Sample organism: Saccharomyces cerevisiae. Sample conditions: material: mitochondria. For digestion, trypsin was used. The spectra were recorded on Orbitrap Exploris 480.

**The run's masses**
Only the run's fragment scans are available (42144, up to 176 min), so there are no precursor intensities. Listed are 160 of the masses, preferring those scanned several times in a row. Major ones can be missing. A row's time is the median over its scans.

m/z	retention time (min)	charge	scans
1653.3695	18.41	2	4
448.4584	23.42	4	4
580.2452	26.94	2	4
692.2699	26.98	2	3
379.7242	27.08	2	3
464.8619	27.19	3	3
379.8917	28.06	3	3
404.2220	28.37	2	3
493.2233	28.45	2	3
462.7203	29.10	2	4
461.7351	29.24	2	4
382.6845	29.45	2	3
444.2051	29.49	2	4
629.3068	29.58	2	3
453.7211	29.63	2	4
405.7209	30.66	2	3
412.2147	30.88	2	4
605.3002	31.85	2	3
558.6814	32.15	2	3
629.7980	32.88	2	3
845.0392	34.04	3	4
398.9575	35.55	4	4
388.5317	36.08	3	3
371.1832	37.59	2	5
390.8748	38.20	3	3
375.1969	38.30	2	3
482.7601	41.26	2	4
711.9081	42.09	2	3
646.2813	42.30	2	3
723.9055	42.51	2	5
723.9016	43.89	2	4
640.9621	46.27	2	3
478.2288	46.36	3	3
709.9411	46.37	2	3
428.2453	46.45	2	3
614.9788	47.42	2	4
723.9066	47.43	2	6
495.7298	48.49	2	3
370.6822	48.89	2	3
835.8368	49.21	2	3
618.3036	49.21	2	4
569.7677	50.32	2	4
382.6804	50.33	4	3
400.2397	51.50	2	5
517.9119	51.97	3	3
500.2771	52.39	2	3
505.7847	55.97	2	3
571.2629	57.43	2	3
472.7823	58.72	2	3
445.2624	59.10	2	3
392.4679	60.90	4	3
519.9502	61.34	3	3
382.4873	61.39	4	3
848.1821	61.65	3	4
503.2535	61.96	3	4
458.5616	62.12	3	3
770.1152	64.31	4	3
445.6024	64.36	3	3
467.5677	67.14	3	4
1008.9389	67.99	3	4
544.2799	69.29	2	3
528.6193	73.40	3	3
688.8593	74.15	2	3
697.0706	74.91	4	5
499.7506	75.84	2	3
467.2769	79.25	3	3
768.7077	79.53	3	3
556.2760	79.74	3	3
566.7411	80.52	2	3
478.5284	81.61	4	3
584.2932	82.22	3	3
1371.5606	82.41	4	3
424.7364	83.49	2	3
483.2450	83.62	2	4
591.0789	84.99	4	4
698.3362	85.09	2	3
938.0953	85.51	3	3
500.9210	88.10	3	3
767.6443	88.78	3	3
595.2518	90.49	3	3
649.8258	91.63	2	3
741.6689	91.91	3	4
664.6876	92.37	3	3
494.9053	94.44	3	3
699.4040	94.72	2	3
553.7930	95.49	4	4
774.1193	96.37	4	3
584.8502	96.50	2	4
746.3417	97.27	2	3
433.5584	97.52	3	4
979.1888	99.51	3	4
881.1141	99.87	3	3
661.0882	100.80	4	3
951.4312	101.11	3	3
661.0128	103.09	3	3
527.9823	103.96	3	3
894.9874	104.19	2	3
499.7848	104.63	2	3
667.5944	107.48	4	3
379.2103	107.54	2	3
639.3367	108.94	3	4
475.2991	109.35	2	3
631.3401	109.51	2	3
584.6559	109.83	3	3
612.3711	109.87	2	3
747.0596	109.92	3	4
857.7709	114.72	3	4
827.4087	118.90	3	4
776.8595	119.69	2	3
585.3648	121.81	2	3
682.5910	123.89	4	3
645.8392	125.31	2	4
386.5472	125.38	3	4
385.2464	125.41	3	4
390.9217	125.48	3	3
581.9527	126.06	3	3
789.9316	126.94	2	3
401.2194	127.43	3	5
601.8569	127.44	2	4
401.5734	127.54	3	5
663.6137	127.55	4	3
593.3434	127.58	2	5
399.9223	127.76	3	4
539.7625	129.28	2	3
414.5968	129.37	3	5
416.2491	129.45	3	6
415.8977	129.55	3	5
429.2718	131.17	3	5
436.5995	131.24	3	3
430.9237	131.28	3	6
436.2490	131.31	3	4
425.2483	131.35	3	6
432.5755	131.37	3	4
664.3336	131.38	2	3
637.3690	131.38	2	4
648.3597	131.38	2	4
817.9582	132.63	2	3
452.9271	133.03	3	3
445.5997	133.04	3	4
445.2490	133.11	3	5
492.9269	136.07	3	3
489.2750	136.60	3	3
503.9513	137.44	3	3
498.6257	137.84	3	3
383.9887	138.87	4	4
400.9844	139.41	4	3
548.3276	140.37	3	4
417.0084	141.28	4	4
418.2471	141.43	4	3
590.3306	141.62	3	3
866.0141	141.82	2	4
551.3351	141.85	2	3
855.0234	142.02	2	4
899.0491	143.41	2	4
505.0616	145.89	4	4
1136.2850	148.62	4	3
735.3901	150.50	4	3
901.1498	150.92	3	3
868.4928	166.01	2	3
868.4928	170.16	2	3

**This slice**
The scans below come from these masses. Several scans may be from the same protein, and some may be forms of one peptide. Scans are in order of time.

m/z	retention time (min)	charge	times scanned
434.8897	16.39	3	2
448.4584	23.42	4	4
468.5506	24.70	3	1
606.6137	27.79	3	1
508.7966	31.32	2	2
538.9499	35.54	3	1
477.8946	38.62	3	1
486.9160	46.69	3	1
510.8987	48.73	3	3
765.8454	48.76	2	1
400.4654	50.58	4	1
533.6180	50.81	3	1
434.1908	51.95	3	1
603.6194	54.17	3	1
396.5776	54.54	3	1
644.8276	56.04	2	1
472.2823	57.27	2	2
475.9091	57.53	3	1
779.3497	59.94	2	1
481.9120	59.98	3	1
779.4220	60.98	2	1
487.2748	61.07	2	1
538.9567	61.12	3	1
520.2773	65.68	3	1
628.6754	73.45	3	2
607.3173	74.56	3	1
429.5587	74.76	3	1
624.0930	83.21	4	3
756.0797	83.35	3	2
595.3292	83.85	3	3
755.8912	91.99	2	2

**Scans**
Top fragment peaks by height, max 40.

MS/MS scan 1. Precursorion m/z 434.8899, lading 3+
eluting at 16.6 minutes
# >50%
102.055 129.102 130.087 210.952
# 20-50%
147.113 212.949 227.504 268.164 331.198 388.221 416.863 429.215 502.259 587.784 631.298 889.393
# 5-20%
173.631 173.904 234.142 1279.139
Possible identities:
#1 KE(+14.02)KEE(+14.02)ENGPSK (prob. 20%)
#2 KEKE(+14.02)E(+14.02)ENGPSK (prob. 20%)
#3 KE(+14.02)KE(+14.02)EENGPSK (prob. 20%)
#4 KE(+14.02)K(+14.02)EEENGPSK (prob. 10%)
Positional isomers that this scan does not fully resolve.
From: Mitochondrial inner membrane m-AAA protease component YTA12 (YTA12, P40341), if the peptide is right
Assignments for the first candidate: 102.055 is Imm-E; 129.102 is y1-H2O; 130.087 is y1-NH3; 147.113 is y1; 234.142 is y2; 331.198 is y3; 388.221 is y4; 429.215 is p-NH3+++; 502.259 is y5; 587.784 is y10++; 631.298 is y6

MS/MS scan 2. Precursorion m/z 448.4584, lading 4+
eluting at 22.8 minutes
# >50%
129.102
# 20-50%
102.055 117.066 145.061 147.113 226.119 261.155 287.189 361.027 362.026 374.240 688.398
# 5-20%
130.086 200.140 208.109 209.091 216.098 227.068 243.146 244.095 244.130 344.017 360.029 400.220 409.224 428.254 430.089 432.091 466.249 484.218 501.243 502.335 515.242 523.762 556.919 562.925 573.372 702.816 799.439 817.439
Possible identities:
#1 SGNKNEDN(+0.98)NEDAKLNK (prob. 70%)
#2 SGNKNEDNN(+0.98)EDAKLNK (prob. 20%)
#3 SGNKN(+0.98)EDNNEDAKLNK (prob. 5%)
Positional isomers that this scan does not fully resolve.
From: Mitochondrial inner membrane m-AAA protease component YTA12 (YTA12, P40341)
Assignments for the first candidate: 102.055 is Imm-E; 117.066 is a2; 129.102 is y1-H2O; 130.086 is y1-NH3; 145.061 is b2; 147.113 is y1; 200.140 is internal-AK; 216.098 is internal-NE-CO; 243.146 is y2-H2O; 244.095 is internal-NE; 244.130 is y2-NH3; 261.155 is y2; 287.189 is y5++; 374.240 is y3; 400.220 is y7-H2O++; 409.224 is y7++; 466.249 is y8++; 484.218 is b5-NH3; 501.243 is b5; 502.335 is y4; 515.242 is y9-NH3++; 523.762 is y9++; 573.372 is y5; 688.398 is y6; 702.816 is y12++; 817.439 is y7

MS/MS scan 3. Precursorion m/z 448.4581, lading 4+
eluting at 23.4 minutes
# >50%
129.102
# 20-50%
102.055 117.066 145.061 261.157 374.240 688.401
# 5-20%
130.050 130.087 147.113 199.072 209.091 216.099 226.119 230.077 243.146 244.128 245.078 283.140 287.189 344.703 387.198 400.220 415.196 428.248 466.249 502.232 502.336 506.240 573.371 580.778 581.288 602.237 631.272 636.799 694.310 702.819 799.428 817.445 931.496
Possible identities:
#1 SGNKN(+0.98)EDNNEDAKLNK (prob. 90%)
From: Mitochondrial inner membrane m-AAA protease component YTA12 (YTA12, P40341)
Assignments: 102.055 is Imm-E; 117.066 is a2; 129.102 is y1-H2O; 130.087 is y1-NH3; 145.061 is b2; 147.113 is y1; 230.077 is internal-DN; 243.146 is y2-H2O; 244.128 is y2-NH3; 245.078 is internal-N(+0.98)E; 261.157 is y2; 287.189 is y5++; 344.703 is y6++; 374.240 is y3; 387.198 is b4; 400.220 is y7-H2O++; 415.196 is internal-GNKN(+0.98); 466.249 is y8++; 502.232 is b5; 502.336 is y4; 573.371 is y5; 580.778 is y10++; 631.272 is b6; 636.799 is y11-NH3++; 688.401 is y6; 694.310 is y12-NH3++; 702.819 is y12++; 799.428 is y7-H2O; 817.445 is y7; 931.496 is y8

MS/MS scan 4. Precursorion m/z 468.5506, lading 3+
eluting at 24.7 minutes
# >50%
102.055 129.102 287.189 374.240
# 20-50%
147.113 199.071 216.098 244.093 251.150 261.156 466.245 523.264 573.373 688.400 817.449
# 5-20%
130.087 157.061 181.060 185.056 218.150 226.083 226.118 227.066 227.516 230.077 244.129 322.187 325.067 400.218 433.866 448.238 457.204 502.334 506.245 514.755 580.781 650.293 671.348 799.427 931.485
Compared with scan 3, this peptide measures about 387.17 Da lighter. Shared peaks include scan 3's y4, y5, y5++, y6, y7, y8, y8++ and y10++. Moved by the same mass: scan 3's b6 to 244.093 (b2 here).
Possible identities:
#1 NEDNNEDAKLNK (prob. 99%)
From: Mitochondrial inner membrane m-AAA protease component YTA12 (YTA12, P40341)
Assignments: 102.055 is Imm-E; 129.102 is y1-H2O; 130.087 is y1-NH3; 147.113 is y1; 216.098 is a2; 226.083 is b2-H2O; 227.066 is b2-NH3; 230.077 is internal-DN; 244.093 is b2; 244.129 is y2-NH3; 261.156 is y2; 287.189 is y5++; 374.240 is y3; 400.218 is y7-H2O++; 466.245 is y8++; 502.334 is y4; 514.755 is y9-NH3++; 523.264 is y9++; 573.373 is y5; 580.781 is y10++; 688.400 is y6; 799.427 is y7-H2O; 817.449 is y7; 931.485 is y8

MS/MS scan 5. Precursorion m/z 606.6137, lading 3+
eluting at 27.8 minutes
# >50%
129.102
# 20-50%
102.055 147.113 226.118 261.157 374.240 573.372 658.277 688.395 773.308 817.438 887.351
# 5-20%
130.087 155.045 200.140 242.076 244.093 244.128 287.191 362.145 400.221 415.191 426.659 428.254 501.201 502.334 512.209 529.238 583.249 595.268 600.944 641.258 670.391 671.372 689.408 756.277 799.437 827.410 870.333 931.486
Against scan 3, the neutral mass is about 27.02 Da heavier. Recurring here: that scan's y2, y3, y4, y5, y5++, y6, y7 and y8. Shifted by that mass: that scan's b5 to 529.238, b6 to 658.277.
Possible identities:
#1 (+27.99)-SGNKNEDNNEDAKLNK (prob. 90%)
From: Mitochondrial inner membrane m-AAA protease component YTA12 (YTA12, P40341)
Assignments: 102.055 is Imm-E; 129.102 is y1-H2O; 130.087 is y1-NH3; 147.113 is y1; 155.045 is b2-H2O; 200.140 is internal-AK; 244.093 is internal-NE; 244.128 is y2-NH3; 261.157 is y2; 287.191 is y5++; 374.240 is y3; 400.221 is y7-H2O++; 415.191 is b4; 501.201 is b9++; 502.334 is y4; 512.209 is b5-NH3; 529.238 is b5; 573.372 is y5; 600.944 is p-NH3+++; 641.258 is b6-NH3; 658.277 is b6; 670.391 is y6-H2O; 671.372 is y6-NH3; 688.395 is y6; 756.277 is b7-NH3; 773.308 is b7; 799.437 is y7-H2O; 817.438 is y7; 870.333 is b8-NH3; 887.351 is b8; 931.486 is y8

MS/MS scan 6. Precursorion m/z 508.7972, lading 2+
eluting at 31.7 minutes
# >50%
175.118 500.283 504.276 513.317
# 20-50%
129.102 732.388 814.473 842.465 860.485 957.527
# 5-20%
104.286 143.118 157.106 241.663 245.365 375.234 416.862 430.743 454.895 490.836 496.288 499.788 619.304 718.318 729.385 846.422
Possible identities:
#1 RKIDESIR (prob. 99%)
From: Mitochondrial inner membrane m-AAA protease component YTA12 (YTA12, P40341)
Assignments: 157.106 is y1-H2O; 175.118 is y1; 375.234 is y3; 430.743 is y7++; 496.288 is b4-NH3; 499.788 is p-H2O++; 500.283 is p-NH3++; 504.276 is y4; 513.317 is b4; 619.304 is y5; 729.385 is b6; 732.388 is y6; 814.473 is a7; 842.465 is b7; 860.485 is y7

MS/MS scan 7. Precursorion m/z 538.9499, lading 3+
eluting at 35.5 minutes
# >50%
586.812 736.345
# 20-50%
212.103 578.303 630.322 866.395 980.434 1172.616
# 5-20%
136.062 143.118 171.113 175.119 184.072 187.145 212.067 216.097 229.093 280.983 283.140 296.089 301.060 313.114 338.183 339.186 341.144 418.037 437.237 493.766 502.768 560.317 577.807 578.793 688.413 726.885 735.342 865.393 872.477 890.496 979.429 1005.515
Possible identities:
#1 NNTIPANW(+15.99)KEQKR (prob. 90%)
From: Mitochondrial inner membrane m-AAA protease component YTA12 (YTA12, P40341)
Assignments: 175.119 is y1; 212.067 is b2-NH3; 216.097 is internal-NT; 229.093 is b2; 283.140 is internal-PAN; 313.114 is b3-NH3; 437.237 is y6-NH3++; 493.766 is y7-H2O++; 502.768 is y7++; 560.317 is y4; 577.807 is y9-H2O++; 578.303 is y9-NH3++; 586.812 is y9++; 688.413 is y5; 872.477 is y6-H2O; 890.496 is y6; 1172.616 is y9

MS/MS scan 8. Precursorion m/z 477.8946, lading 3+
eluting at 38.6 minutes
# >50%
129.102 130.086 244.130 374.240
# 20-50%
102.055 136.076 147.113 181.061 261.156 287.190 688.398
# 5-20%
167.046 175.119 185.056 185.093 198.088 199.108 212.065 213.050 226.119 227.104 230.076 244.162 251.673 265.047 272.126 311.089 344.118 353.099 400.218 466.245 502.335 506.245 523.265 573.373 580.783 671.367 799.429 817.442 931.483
Possible identities: no peptide assigned

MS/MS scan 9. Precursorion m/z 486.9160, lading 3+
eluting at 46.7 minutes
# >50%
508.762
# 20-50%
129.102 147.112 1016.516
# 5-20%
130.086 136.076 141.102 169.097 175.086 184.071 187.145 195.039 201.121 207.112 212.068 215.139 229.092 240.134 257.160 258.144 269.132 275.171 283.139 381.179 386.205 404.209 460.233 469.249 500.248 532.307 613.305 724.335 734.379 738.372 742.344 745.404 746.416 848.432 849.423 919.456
Relative to scan 7, the neutral mass is about 156.10 Da lighter. Shared peaks include scan 7's b2. Shifted by that mass, divided by the ion's charge: scan 7's y4 to 404.209 (y3 here), y5 to 532.307 (y4 here), y6 to 734.379 (y5 here), y9 to 1016.516 (y8 here), y9++ to 508.762 (y8++ here).
Possible identities:
#1 NNTIPANW(+15.99)KEQK (prob. 90%)
From: Mitochondrial inner membrane m-AAA protease component YTA12 (YTA12, P40341)
Assignments: 129.102 is y1-H2O; 130.086 is y1-NH3; 141.102 is internal-PA-CO; 147.112 is y1; 169.097 is internal-PA; 187.145 is internal-TI-CO; 212.068 is b2-NH3; 215.139 is internal-TI; 229.092 is b2; 257.160 is y2-H2O; 258.144 is y2-NH3; 275.171 is y2; 283.139 is internal-PAN; 386.205 is y3-H2O; 404.209 is y3; 460.233 is y7++; 500.248 is y8-NH3++; 508.762 is y8++; 532.307 is y4; 613.305 is internal-PANW(+15.99)K; 734.379 is y5; 848.432 is y6; 919.456 is y7; 1016.516 is y8

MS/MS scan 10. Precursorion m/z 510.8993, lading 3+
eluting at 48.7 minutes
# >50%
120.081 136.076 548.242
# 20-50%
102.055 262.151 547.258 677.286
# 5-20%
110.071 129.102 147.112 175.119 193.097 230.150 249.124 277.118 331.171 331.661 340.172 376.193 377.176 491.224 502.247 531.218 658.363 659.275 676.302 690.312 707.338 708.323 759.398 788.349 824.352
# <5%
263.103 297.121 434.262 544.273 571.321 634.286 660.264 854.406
Possible identities:
#1 TKEQGYFEGNN(+0.98)SR (prob. 90%)
#2 TKEQGYFEGN(+0.98)NSR (prob. 5%)
Positional isomers that this scan does not fully resolve.
From: Mitochondrial inner membrane m-AAA protease component YTA12 (YTA12, P40341)
Assignments for the first candidate: 102.055 is Imm-E; 120.081 is Imm-F; 136.076 is Imm-Y; 175.119 is y1; 230.150 is b2; 249.124 is internal-FE-CO; 262.151 is y2; 277.118 is internal-FE; 377.176 is y3; 491.224 is y4; 531.218 is y5-NH3; 544.273 is b5; 548.242 is y5; 659.275 is y6-H2O; 660.264 is y6-NH3; 677.286 is y6; 690.312 is b6-NH3; 707.338 is b6; 824.352 is y7; 854.406 is b7

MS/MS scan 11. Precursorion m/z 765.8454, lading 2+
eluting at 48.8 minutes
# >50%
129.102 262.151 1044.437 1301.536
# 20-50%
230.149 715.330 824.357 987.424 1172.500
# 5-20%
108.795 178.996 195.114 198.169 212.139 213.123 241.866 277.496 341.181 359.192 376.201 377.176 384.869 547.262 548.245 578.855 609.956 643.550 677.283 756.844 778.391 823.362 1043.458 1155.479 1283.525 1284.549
Same neutral mass as scan 10, in a different charge state and at about the same time. Shared peaks include that scan's b2, y2, y3, y5, y6 and y7.
Possible identities:
#1 TKEQGYFEGNN(+0.98)SR (prob. 98%)
From: Mitochondrial inner membrane m-AAA protease component YTA12 (YTA12, P40341)
Assignments: 212.139 is b2-H2O; 213.123 is b2-NH3; 230.149 is b2; 262.151 is y2; 341.181 is b3-H2O; 359.192 is b3; 377.176 is y3; 548.245 is y5; 677.283 is y6; 715.330 is y12++; 756.844 is p-H2O++; 824.357 is y7; 987.424 is y8; 1044.437 is y9; 1155.479 is y10-NH3; 1172.500 is y10; 1283.525 is y11-H2O; 1301.536 is y11

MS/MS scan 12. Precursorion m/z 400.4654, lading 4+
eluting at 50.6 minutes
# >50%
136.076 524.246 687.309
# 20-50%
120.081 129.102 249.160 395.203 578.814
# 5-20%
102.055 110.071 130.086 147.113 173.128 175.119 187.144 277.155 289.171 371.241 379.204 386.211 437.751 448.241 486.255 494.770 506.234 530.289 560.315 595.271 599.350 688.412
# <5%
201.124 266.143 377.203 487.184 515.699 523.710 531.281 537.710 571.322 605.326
Compared with scan 7, the neutral mass is about 16.00 Da lighter. Shared peaks include that scan's y1, y4 and y5. Moved by the same mass, divided by the ion's charge: scan 7's y7++ to 494.770, y9++ to 578.814.
Possible identities:
#1 NNTIPANWKEQKR (prob. 99%)
From: Mitochondrial inner membrane m-AAA protease component YTA12 (YTA12, P40341)
Assignments: 102.055 is Imm-E; 175.119 is y1; 386.211 is y9+++; 437.751 is y6++; 486.255 is y7-NH3++; 494.770 is y7++; 530.289 is y8++; 560.315 is y4; 578.814 is y9++; 688.412 is y5

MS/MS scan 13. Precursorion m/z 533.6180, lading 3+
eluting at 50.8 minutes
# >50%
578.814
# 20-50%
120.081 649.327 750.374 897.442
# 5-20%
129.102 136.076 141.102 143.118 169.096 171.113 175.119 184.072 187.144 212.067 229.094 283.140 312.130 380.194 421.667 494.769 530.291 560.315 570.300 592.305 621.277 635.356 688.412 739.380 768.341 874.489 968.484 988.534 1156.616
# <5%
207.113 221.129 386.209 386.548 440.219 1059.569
The same neutral mass as scan 12, in a different charge state and at about the same time. Shared peaks include that scan's y1, y4, y5, y7++, y8++ and y9++.
Possible identities:
#1 NNTIPANWKEQKR (prob. 99%)
From: Mitochondrial inner membrane m-AAA protease component YTA12 (YTA12, P40341)
Assignments: 141.102 is internal-PA-CO; 169.096 is internal-PA; 175.119 is y1; 212.067 is b2-NH3; 229.094 is b2; 283.140 is internal-PAN; 312.130 is b3-H2O; 494.769 is y7++; 530.291 is y8++; 560.315 is y4; 570.300 is y9-NH3++; 578.814 is y9++; 635.356 is y10++; 688.412 is y5; 874.489 is y6; 988.534 is y7; 1059.569 is y8; 1156.616 is y9
Likely co-fragmented peptide: VAFTGSTATGR [z=2] - 171.113 is b2; 592.305 is y6; 649.327 is y7; 750.374 is y8; 897.442 is y9; 968.484 is y10

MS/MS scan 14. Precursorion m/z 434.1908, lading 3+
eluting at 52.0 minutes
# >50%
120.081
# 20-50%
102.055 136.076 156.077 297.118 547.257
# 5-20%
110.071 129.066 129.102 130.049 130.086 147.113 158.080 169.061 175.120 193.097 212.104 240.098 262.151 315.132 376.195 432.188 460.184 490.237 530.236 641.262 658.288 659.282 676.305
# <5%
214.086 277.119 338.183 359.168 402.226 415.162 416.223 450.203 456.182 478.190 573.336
Possible identities:
#1 EQGYFEGNNSR (prob. 99%)
From: Mitochondrial inner membrane m-AAA protease component YTA12 (YTA12, P40341)
Assignments: 102.055 is a1; 120.081 is Imm-F; 136.076 is Imm-Y; 175.120 is y1; 240.098 is b2-H2O; 262.151 is y2; 277.119 is internal-FE; 297.118 is b3-H2O; 315.132 is b3; 359.168 is y3-NH3; 376.195 is y3; 460.184 is b4-H2O; 478.190 is b4; 490.237 is y4; 530.236 is y5-NH3; 547.257 is y5; 658.288 is y6-H2O; 659.282 is y6-NH3; 676.305 is y6

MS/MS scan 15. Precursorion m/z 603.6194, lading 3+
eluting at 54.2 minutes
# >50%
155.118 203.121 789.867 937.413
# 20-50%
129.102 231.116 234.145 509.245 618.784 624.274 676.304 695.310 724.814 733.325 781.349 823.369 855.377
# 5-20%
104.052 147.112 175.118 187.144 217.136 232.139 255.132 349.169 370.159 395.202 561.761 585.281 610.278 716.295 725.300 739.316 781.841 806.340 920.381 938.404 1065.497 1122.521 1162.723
Possible identities:
#1 VMLNDNGKNQADNYGR (prob. 90%)
From: Mitochondrial inner membrane m-AAA protease component YTA12 (YTA12, P40341)
Assignments: 104.052 is Imm-M; 175.118 is y1; 203.121 is a2; 231.116 is b2; 232.139 is y2; 395.202 is y3; 509.245 is y4; 561.761 is y10++; 610.278 is y11-NH3++; 618.784 is y11++; 624.274 is y5; 676.304 is y12++; 695.310 is y6; 724.814 is y13-NH3++; 733.325 is y13++; 781.349 is y14-NH3++; 789.867 is y14++; 806.340 is y7-NH3; 823.369 is y7; 855.377 is y15++; 920.381 is y8-NH3; 937.413 is y8; 1065.497 is y9; 1122.521 is y10

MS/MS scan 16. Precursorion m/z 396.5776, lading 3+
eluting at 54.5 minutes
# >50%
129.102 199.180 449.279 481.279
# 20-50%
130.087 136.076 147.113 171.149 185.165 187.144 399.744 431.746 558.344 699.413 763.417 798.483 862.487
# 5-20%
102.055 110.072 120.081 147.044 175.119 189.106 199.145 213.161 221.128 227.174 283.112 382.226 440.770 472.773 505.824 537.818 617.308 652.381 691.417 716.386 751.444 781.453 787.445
Possible identities:
#1 LIVVNK(+57.02)SMVK (prob. 55%)
#2 LIVVNKSM(+57.02)VK (prob. 20%)
Positional isomers that this scan does not fully resolve.
From: Mitochondrial inner membrane m-AAA protease component YTA12 (YTA12, P40341), if the peptide is right
Assignments for the first candidate: 129.102 is y1-H2O; 130.087 is y1-NH3; 147.113 is y1; 199.180 is a2; 227.174 is b2; 431.746 is y7++; 472.773 is y8-NH3++; 481.279 is y8++; 537.818 is y9++; 763.417 is y6; 862.487 is y7

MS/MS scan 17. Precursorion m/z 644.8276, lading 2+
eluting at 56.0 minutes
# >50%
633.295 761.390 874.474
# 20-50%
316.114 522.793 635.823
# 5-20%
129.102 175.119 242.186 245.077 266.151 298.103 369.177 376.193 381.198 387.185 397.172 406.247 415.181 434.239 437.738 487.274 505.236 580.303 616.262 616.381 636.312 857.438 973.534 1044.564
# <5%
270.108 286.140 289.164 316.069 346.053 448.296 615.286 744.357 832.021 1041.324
Possible identities:
#1 EDAVLKQESNR (prob. 99%)
From: Mitochondrial inner membrane m-AAA protease component YTA12 (YTA12, P40341)
Assignments: 175.119 is y1; 242.186 is internal-LK; 245.077 is b2; 286.140 is internal-DAV; 289.164 is y2; 298.103 is b3-H2O; 316.114 is b3; 376.193 is y3; 381.198 is y6++; 387.185 is a4; 397.172 is b4-H2O; 415.181 is b4; 437.738 is y7++; 487.274 is y8++; 505.236 is y4; 522.793 is y9++; 580.303 is y10++; 615.286 is y5-H2O; 616.262 is y5-NH3; 633.295 is y5; 635.823 is p-H2O++; 636.312 is p-NH3++; 744.357 is y6-NH3; 761.390 is y6; 874.474 is y7; 973.534 is y8

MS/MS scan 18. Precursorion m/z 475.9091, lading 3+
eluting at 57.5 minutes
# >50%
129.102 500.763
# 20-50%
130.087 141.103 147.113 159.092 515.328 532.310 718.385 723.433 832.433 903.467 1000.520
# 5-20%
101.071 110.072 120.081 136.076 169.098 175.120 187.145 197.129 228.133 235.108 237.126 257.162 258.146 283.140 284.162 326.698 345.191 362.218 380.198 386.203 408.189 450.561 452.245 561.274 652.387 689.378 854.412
Possible identities:
#1 N(-17.03)NTIPANWKEQK (prob. 35%)
#2 NN(-17.03)TIPANWKEQK (prob. 35%)
Positional isomers that this scan does not fully resolve.
From: Mitochondrial inner membrane m-AAA protease component YTA12 (YTA12, P40341), if the peptide is right
Assignments for the first candidate: 101.071 is Imm-Q; 129.102 is y1-H2O; 130.087 is y1-NH3; 141.103 is internal-PA-CO; 147.113 is y1; 159.092 is Imm-W; 169.098 is internal-PA; 257.162 is y2-H2O; 258.146 is y2-NH3; 283.140 is internal-PAN; 386.203 is y3-H2O; 408.189 is b4-H2O; 500.763 is y8++; 532.310 is y4; 718.385 is y5; 832.433 is y6; 903.467 is y7; 1000.520 is y8

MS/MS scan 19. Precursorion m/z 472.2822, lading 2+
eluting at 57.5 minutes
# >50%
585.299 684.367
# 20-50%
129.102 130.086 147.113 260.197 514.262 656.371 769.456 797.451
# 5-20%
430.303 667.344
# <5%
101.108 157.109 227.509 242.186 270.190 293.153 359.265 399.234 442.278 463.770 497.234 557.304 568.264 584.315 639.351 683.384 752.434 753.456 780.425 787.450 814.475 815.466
Possible identities:
#1 RLEDAVLK (prob. 99%)
From: Mitochondrial inner membrane m-AAA protease component YTA12 (YTA12, P40341)
Assignments: 101.108 is Imm-K; 129.102 is y1-H2O; 130.086 is y1-NH3; 147.113 is y1; 242.186 is y2-H2O; 260.197 is y2; 270.190 is b2; 293.153 is b5++; 359.265 is y3; 399.234 is b3; 430.303 is y4; 463.770 is p-NH3++; 497.234 is b4-NH3; 514.262 is b4; 557.304 is a5; 585.299 is b5; 656.371 is a6; 667.344 is b6-NH3; 684.367 is b6; 769.456 is a7; 780.425 is b7-NH3; 787.450 is y7; 797.451 is b7

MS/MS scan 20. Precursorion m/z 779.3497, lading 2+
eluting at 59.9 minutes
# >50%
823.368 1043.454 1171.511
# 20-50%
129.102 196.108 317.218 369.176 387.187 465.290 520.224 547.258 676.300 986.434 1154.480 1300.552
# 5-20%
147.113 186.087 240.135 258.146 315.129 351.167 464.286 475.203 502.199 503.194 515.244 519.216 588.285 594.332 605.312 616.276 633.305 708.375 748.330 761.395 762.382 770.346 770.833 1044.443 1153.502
Possible identities:
#1 (+27.99)-TKEQGYFEGNNSR (prob. 60%)
#2 TK(+27.99)EQGYFEGNNSR (prob. 25%)
Positional isomers that this scan does not fully resolve.
From: Mitochondrial inner membrane m-AAA protease component YTA12 (YTA12, P40341)
Assignments for the first candidate: 186.087 is internal-QG; 240.135 is b2-H2O; 258.146 is b2; 315.129 is internal-EQG; 369.176 is b3-H2O; 387.187 is b3; 515.244 is b4; 547.258 is y5; 676.300 is y6; 770.346 is p-H2O++; 770.833 is p-NH3++; 823.368 is y7; 986.434 is y8; 1043.454 is y9; 1153.502 is y10-H2O; 1154.480 is y10-NH3; 1171.511 is y10; 1300.552 is y11

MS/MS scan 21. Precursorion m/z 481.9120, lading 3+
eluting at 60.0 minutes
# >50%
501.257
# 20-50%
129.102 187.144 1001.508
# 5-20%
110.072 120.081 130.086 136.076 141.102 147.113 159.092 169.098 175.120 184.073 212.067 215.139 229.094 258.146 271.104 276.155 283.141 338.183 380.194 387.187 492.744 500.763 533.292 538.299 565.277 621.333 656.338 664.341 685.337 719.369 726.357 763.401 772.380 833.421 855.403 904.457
Compared with scan 9, the neutral mass is about 15.01 Da lighter. Shared peaks include scan 9's b2 and y1. Moved by the same mass, divided by the ion's charge: that scan's y5 to 719.369, y6 to 833.421, y7 to 904.457, y8 to 1001.508, y8++ to 501.257.
Possible identities:
#1 NNTIPANWKEQ(+0.98)K (prob. 99%)
From: Mitochondrial inner membrane m-AAA protease component YTA12 (YTA12, P40341)
Assignments: 129.102 is y1-H2O; 130.086 is y1-NH3; 141.102 is internal-PA-CO; 147.113 is y1; 159.092 is Imm-W; 169.098 is internal-PA; 187.144 is internal-TI-CO; 212.067 is b2-NH3; 215.139 is internal-TI; 229.094 is b2; 258.146 is y4-H2O++; 276.155 is y2; 283.141 is internal-PAN; 387.187 is y3-H2O; 492.744 is y8-NH3++; 501.257 is y8++; 533.292 is y4; 656.338 is y11-H2O++; 719.369 is y5; 726.357 is internal-PANWKE; 833.421 is y6; 904.457 is y7; 1001.508 is y8

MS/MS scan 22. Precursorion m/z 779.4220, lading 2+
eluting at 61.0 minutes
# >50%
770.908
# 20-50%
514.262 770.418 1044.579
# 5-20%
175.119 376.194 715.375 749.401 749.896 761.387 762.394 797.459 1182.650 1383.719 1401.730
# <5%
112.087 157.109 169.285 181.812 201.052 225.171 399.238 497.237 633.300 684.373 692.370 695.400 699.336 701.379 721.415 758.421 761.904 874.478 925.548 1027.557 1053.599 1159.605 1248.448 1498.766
Against scan 17, the neutral mass is about 269.19 Da heavier. The peaks in common include that scan's y1, y3, y5, y6 and y7. Moved by the same mass: that scan's b2 to 514.262 (b4 here), b4 to 684.373 (b6 here).
Possible identities:
#1 RLEDAVLKQESNR (prob. 99%)
From: Mitochondrial inner membrane m-AAA protease component YTA12 (YTA12, P40341)
Assignments: 112.087 is Imm-R-NH3; 157.109 is y1-H2O; 175.119 is y1; 376.194 is y3; 399.238 is b3; 497.237 is b4-NH3; 514.262 is b4; 633.300 is y5; 684.373 is b6; 692.370 is b12++; 701.379 is y12++; 761.387 is y6; 770.418 is p-H2O++; 770.908 is p-NH3++; 797.459 is b7; 874.478 is y7; 925.548 is b8; 1027.557 is y9-NH3; 1044.579 is y9; 1053.599 is b9; 1159.605 is y10; 1182.650 is b10; 1383.719 is b12; 1401.730 is y12

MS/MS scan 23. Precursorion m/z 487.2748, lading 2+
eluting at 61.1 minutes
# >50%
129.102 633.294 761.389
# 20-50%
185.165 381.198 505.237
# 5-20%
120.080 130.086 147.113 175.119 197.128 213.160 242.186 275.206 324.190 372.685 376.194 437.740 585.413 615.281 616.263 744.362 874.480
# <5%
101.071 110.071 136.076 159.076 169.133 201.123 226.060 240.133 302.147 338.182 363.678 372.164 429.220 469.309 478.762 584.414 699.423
Relative to scan 17, the neutral mass is about 315.11 Da lighter. Shared peaks include scan 17's y1, y3, y4, y5, y6, y6++, y7 and y7++.
Possible identities:
#1 VLKQESNR (prob. 99%)
From: Mitochondrial inner membrane m-AAA protease component YTA12 (YTA12, P40341)
Assignments: 101.071 is Imm-Q; 175.119 is y1; 185.165 is a2; 213.160 is b2; 242.186 is internal-LK; 372.685 is y6-NH3++; 376.194 is y3; 381.198 is y6++; 437.740 is y7++; 469.309 is b4; 478.762 is p-NH3++; 505.237 is y4; 615.281 is y5-H2O; 616.263 is y5-NH3; 633.294 is y5; 744.362 is y6-NH3; 761.389 is y6; 874.480 is y7

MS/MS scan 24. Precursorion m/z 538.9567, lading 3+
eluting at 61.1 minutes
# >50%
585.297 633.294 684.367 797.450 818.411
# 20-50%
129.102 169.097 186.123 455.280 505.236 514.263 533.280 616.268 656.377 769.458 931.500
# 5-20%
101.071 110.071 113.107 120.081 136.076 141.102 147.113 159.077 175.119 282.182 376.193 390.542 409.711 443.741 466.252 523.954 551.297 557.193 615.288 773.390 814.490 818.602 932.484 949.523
Compared with scan 22, the neutral mass is about 57.02 Da heavier. Recurring here: that scan's b4, b6, b7, y1, y3 and y5. Shifted by that mass: scan 22's y6 to 818.411, y7 to 931.500.
Possible identities:
#1 RLEDAVLK(+57.02)QESNR (prob. 90%)
From: Mitochondrial inner membrane m-AAA protease component YTA12 (YTA12, P40341)
Assignments: 101.071 is Imm-Q; 175.119 is y1; 376.193 is y3; 409.711 is y6++; 466.252 is y7++; 505.236 is y4; 514.263 is b4; 533.280 is p-NH3+++; 585.297 is b5; 615.288 is y5-H2O; 616.268 is y5-NH3; 633.294 is y5; 656.377 is a6; 684.367 is b6; 769.458 is a7; 797.450 is b7; 818.411 is y6; 931.500 is y7

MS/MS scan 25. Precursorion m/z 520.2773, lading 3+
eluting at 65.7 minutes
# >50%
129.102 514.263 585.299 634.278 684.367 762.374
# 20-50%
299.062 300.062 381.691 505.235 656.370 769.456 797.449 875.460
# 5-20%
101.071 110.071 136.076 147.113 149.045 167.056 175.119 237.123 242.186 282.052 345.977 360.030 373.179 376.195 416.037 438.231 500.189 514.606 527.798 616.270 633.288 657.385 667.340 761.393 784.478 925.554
Relative to scan 22, this peptide measures about 0.98 Da heavier. The peaks in common include that scan's b4, b6, b7, b8, y1 and y3. Shifted by that mass: scan 22's y5 to 634.278, y6 to 762.374, y7 to 875.460.
Possible identities:
#1 RLEDAVLKQ(+0.98)ESNR (prob. 99%)
From: Mitochondrial inner membrane m-AAA protease component YTA12 (YTA12, P40341)
Assignments: 175.119 is y1; 242.186 is internal-LK; 373.179 is y6-NH3++; 376.195 is y3; 381.691 is y6++; 438.231 is y7++; 505.235 is y4; 514.263 is b4; 514.606 is p-NH3+++; 527.798 is b9++; 585.299 is b5; 616.270 is y5-H2O; 634.278 is y5; 656.370 is a6; 667.340 is b6-NH3; 684.367 is b6; 762.374 is y6; 769.456 is a7; 797.449 is b7; 875.460 is y7; 925.554 is b8

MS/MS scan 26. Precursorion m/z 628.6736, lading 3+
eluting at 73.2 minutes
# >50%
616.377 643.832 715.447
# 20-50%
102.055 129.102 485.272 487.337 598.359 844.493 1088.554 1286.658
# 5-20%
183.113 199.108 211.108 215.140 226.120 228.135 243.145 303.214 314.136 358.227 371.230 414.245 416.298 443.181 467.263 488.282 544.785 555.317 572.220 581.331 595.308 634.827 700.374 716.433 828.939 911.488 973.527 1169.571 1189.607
Possible identities:
#1 LNKEIPTDEEVEAIRK (prob. 99%)
From: Mitochondrial inner membrane m-AAA protease component YTA12 (YTA12, P40341)
Assignments: 102.055 is Imm-E; 129.102 is y1-H2O; 199.108 is internal-PT; 211.108 is b2-NH3; 228.135 is b2; 243.145 is internal-NK; 303.214 is y2; 314.136 is internal-PTD; 358.227 is y6++; 371.230 is internal-KEI; 416.298 is y3; 443.181 is internal-PTDE; 467.263 is b4-H2O; 485.272 is b4; 487.337 is y4; 544.785 is y9++; 572.220 is internal-PTDEE; 581.331 is b5-NH3; 595.308 is y10++; 598.359 is b5; 616.377 is y5; 634.827 is b11++; 643.832 is y11++; 700.374 is y12++; 715.447 is y6; 828.939 is y14++; 844.493 is y7; 911.488 is b8; 973.527 is y8; 1088.554 is y9; 1169.571 is b10; 1189.607 is y10; 1286.658 is y11

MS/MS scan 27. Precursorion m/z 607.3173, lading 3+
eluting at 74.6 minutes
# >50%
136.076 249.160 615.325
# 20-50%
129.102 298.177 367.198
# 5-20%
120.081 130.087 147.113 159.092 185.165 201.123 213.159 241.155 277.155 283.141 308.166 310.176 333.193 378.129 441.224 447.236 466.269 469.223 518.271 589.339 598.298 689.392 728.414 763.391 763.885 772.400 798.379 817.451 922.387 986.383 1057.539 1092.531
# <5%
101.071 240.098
Possible identities:
#1 YIEQTKNNTIPANWK (prob. 99%)
From: Mitochondrial inner membrane m-AAA protease component YTA12 (YTA12, P40341)
Assignments: 101.071 is Imm-Q; 129.102 is y1-H2O; 130.087 is y1-NH3; 136.076 is Imm-Y; 147.113 is y1; 159.092 is Imm-W; 249.160 is a2; 277.155 is b2; 283.141 is internal-PAN; 308.166 is y5++; 333.193 is y2; 447.236 is y3; 469.223 is internal-PANW; 518.271 is y4; 598.298 is y5-NH3; 615.325 is y5; 728.414 is y6; 763.391 is b6; 763.885 is y13-NH3++; 772.400 is y13++; 1057.539 is y9; 1092.531 is b9

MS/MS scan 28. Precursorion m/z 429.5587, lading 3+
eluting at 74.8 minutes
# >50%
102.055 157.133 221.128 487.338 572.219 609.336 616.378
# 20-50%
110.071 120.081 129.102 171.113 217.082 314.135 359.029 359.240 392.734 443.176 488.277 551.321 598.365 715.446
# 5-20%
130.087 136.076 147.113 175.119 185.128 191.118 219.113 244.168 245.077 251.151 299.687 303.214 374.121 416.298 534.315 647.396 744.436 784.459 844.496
Against scan 26, the neutral mass is about 597.34 Da lighter. Shared peaks include scan 26's y2, y3, y4, y5, y6 and y7. Shifted by that mass: scan 26's b8 to 314.135 (b3 here), b10 to 572.219 (b5 here).
Possible identities:
#1 PTDEEVEAIRK (prob. 99%)
From: Mitochondrial inner membrane m-AAA protease component YTA12 (YTA12, P40341)
Assignments: 102.055 is Imm-E; 129.102 is y1-H2O; 130.087 is y1-NH3; 147.113 is y1; 171.113 is a2; 244.168 is y4++; 299.687 is y5-H2O++; 303.214 is y2; 314.135 is b3; 374.121 is internal-DEE; 416.298 is y3; 443.176 is b4; 487.338 is y4; 572.219 is b5; 598.365 is y5-H2O; 616.378 is y5; 715.446 is y6; 844.496 is y7

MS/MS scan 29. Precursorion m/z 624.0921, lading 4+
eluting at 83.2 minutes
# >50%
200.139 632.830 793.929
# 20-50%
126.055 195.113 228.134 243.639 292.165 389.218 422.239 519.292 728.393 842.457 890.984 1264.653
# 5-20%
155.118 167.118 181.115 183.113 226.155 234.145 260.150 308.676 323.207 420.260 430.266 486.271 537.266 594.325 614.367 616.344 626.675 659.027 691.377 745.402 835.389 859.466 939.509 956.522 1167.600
Possible identities:
#1 NIPPPPPPPPPKPPLNDPSNPVSK (prob. 99%)
From: Mitochondrial inner membrane m-AAA protease component YTA12 (YTA12, P40341)
Assignments: 167.118 is internal-PP-CO; 195.113 is internal-PP; 200.139 is a2; 226.155 is internal-PK; 228.134 is b2; 234.145 is y2; 292.165 is internal-PPP; 323.207 is internal-PPK; 389.218 is internal-PPPP; 420.260 is internal-PPPK; 422.239 is b4; 430.266 is y4; 486.271 is internal-PPPPP; 519.292 is b5; 537.266 is internal-PPLND; 594.325 is y17+++; 614.367 is internal-PPPPPK; 616.344 is b6; 626.675 is y18+++; 632.830 is y12++; 659.027 is y19+++; 691.377 is y20+++; 728.393 is y7; 745.402 is y14++; 793.929 is y15++; 842.457 is y16++; 890.984 is y17++; 939.509 is y18++; 1167.600 is y11; 1264.653 is y12

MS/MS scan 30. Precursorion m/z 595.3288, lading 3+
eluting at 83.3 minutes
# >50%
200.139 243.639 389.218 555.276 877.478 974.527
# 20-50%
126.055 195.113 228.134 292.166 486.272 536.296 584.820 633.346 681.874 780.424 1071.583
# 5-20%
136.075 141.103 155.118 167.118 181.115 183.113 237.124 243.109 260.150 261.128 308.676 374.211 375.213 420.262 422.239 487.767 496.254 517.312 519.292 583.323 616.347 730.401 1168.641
Against scan 29, the neutral mass is about 709.37 Da lighter. The peaks in common include scan 29's b2, b4, b5 and b6. Moved by the same mass, divided by the ion's charge: scan 29's y12 to 555.276 (y5 here), y16++ to 487.767 (y9++ here), y17++ to 536.296 (y10++ here), y18++ to 584.820 (y11++ here).
Possible identities:
#1 NIPPPPPPPPPKPPLND (prob. 99%)
From: Mitochondrial inner membrane m-AAA protease component YTA12 (YTA12, P40341)
Assignments: 167.118 is internal-PP-CO; 195.113 is internal-PP; 200.139 is a2; 228.134 is b2; 292.166 is internal-PPP; 389.218 is internal-PPPP; 420.262 is internal-PPPK; 422.239 is b4; 486.272 is internal-PPPPP; 487.767 is y9++; 517.312 is internal-PPPPK; 519.292 is b5; 536.296 is y10++; 555.276 is y5; 583.323 is internal-PPPPPP; 584.820 is y11++; 616.347 is b6; 633.346 is y12++; 681.874 is y13++; 730.401 is y14++; 780.424 is y7; 877.478 is y8; 974.527 is y9; 1071.583 is y10; 1168.641 is y11

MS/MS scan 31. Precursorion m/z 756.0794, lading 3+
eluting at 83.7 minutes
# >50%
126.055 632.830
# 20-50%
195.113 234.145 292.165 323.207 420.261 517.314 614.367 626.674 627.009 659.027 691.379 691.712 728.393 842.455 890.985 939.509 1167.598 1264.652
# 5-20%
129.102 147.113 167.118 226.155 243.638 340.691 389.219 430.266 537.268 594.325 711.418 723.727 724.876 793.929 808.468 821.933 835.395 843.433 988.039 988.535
Against scan 29, the neutral mass is about 227.12 Da lighter. The peaks in common include that scan's y12, y12++, y15++, y16++, y17++, y18++, y19+++ and y20+++. Shifted by that mass: scan 29's b4 to 195.113 (b2 here), b5 to 292.165 (b3 here), b6 to 389.219 (b4 here).
Possible identities:
#1 PPPPPPPPPKPPLNDPSNPVSK (prob. 99%)
From: Mitochondrial inner membrane m-AAA protease component YTA12 (YTA12, P40341)
Assignments: 129.102 is y1-H2O; 147.113 is y1; 167.118 is a2; 195.113 is b2; 226.155 is internal-PK; 234.145 is y2; 292.165 is b3; 323.207 is internal-PPK; 389.219 is b4; 420.261 is internal-PPPK; 430.266 is y4; 517.314 is internal-PPPPK; 537.268 is internal-PPLND; 614.367 is internal-PPPPPK; 632.830 is y12++; 659.027 is y19+++; 691.379 is y20+++; 691.712 is y20+++ isotope; 723.727 is y21+++; 728.393 is y7; 793.929 is y15++; 842.455 is y16++; 890.985 is y17++; 939.509 is y18++; 988.039 is y19++; 988.535 is y19++ isotope; 1167.598 is y11; 1264.652 is y12

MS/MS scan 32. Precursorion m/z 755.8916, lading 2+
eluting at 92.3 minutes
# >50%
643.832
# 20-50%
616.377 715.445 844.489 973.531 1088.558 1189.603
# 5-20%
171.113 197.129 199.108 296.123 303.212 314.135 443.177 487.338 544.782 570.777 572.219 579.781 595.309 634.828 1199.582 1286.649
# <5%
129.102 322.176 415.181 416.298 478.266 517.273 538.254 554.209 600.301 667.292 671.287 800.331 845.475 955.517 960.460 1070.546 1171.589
Compared with scan 28, this peptide measures about 224.11 Da heavier. Shared peaks include scan 28's y2, y3, y4, y5, y6 and y7. Shifted by that mass: that scan's b3 to 538.254 (b5 here), b4 to 667.292 (b6 here).
Possible identities:
#1 (-18.01)-EIPTDEEVEAIRK (prob. 70%)
From: Mitochondrial inner membrane m-AAA protease component YTA12 (YTA12, P40341), if the peptide is right
Assignments: 129.102 is y1-H2O; 171.113 is internal-PT-CO; 197.129 is a2; 199.108 is internal-PT; 296.123 is internal-PTD-H2O; 303.212 is y2; 314.135 is internal-PTD; 322.176 is b3; 416.298 is y3; 443.177 is internal-PTDE; 478.266 is y8-H2O++; 487.338 is y4; 538.254 is b5; 544.782 is y9++; 572.219 is internal-PTDEE; 595.309 is y10++; 616.377 is y5; 634.828 is y11-H2O++; 643.832 is y11++; 667.292 is b6; 671.287 is internal-PTDEEV; 715.445 is y6; 844.489 is y7; 955.517 is y8-H2O; 973.531 is y8; 1070.546 is y9-H2O; 1088.558 is y9; 1171.589 is y10-H2O; 1189.603 is y10; 1286.649 is y11

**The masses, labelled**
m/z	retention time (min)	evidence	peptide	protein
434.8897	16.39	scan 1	KE(+14.02)KEE(+14.02)ENGPSK (only a guess)	YTA12, if the peptide is right
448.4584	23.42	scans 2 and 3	SGNKN(+0.98)EDNNEDAKLNK	YTA12
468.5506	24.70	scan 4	NEDNNEDAKLNK	YTA12
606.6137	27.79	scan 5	(+27.99)-SGNKNEDNNEDAKLNK	YTA12
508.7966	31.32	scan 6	RKIDESIR	YTA12
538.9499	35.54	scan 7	NNTIPANW(+15.99)KEQKR	YTA12
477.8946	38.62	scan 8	unknown	-
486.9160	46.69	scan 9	NNTIPANW(+15.99)KEQK	YTA12
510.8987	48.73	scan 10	TKEQGYFEGNN(+0.98)SR (site uncertain)	YTA12
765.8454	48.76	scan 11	TKEQGYFEGNN(+0.98)SR	YTA12
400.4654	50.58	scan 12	NNTIPANWKEQKR	YTA12
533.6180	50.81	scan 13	NNTIPANWKEQKR	YTA12
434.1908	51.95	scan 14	EQGYFEGNNSR	YTA12
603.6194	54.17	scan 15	VMLNDNGKNQADNYGR	YTA12
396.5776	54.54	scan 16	LIVVNK(+57.02)SMVK (uncertain)	YTA12, if the peptide is right
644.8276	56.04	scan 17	EDAVLKQESNR	YTA12
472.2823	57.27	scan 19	RLEDAVLK	YTA12
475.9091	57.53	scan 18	N(-17.03)NTIPANWKEQK (only a guess)	YTA12, if the peptide is right
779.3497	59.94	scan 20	(+27.99)-TKEQGYFEGNNSR (site uncertain)	YTA12
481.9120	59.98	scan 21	NNTIPANWKEQ(+0.98)K	YTA12
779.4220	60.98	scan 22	RLEDAVLKQESNR	YTA12
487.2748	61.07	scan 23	VLKQESNR	YTA12
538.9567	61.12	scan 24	RLEDAVLK(+57.02)QESNR	YTA12
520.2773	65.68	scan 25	RLEDAVLKQ(+0.98)ESNR	YTA12
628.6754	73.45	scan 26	LNKEIPTDEEVEAIRK	YTA12
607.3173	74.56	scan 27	YIEQTKNNTIPANWK	YTA12
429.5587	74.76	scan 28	PTDEEVEAIRK	YTA12
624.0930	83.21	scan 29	NIPPPPPPPPPKPPLNDPSNPVSK	YTA12
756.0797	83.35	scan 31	PPPPPPPPPKPPLNDPSNPVSK	YTA12
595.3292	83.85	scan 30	NIPPPPPPPPPKPPLND	YTA12
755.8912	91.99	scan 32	(-18.01)-EIPTDEEVEAIRK (uncertain)	YTA12, if the peptide is right

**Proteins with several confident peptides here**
- Scans 2, 3, 4, 5, 6, 7, 9, 10, 11, 12, 13, 14, 15, 17, 19, 20, 21, 22, 23, 24, 25, 26, 27, 28, 29, 30 and 31: 18 peptides of Mitochondrial inner membrane m-AAA protease component YTA12 (YTA12, P40341). These scans cover residues 47-75, 80-118, 140-176 and 234-249 of its 825 residues. Scans 1, 16, 18 and 32 may belong here too.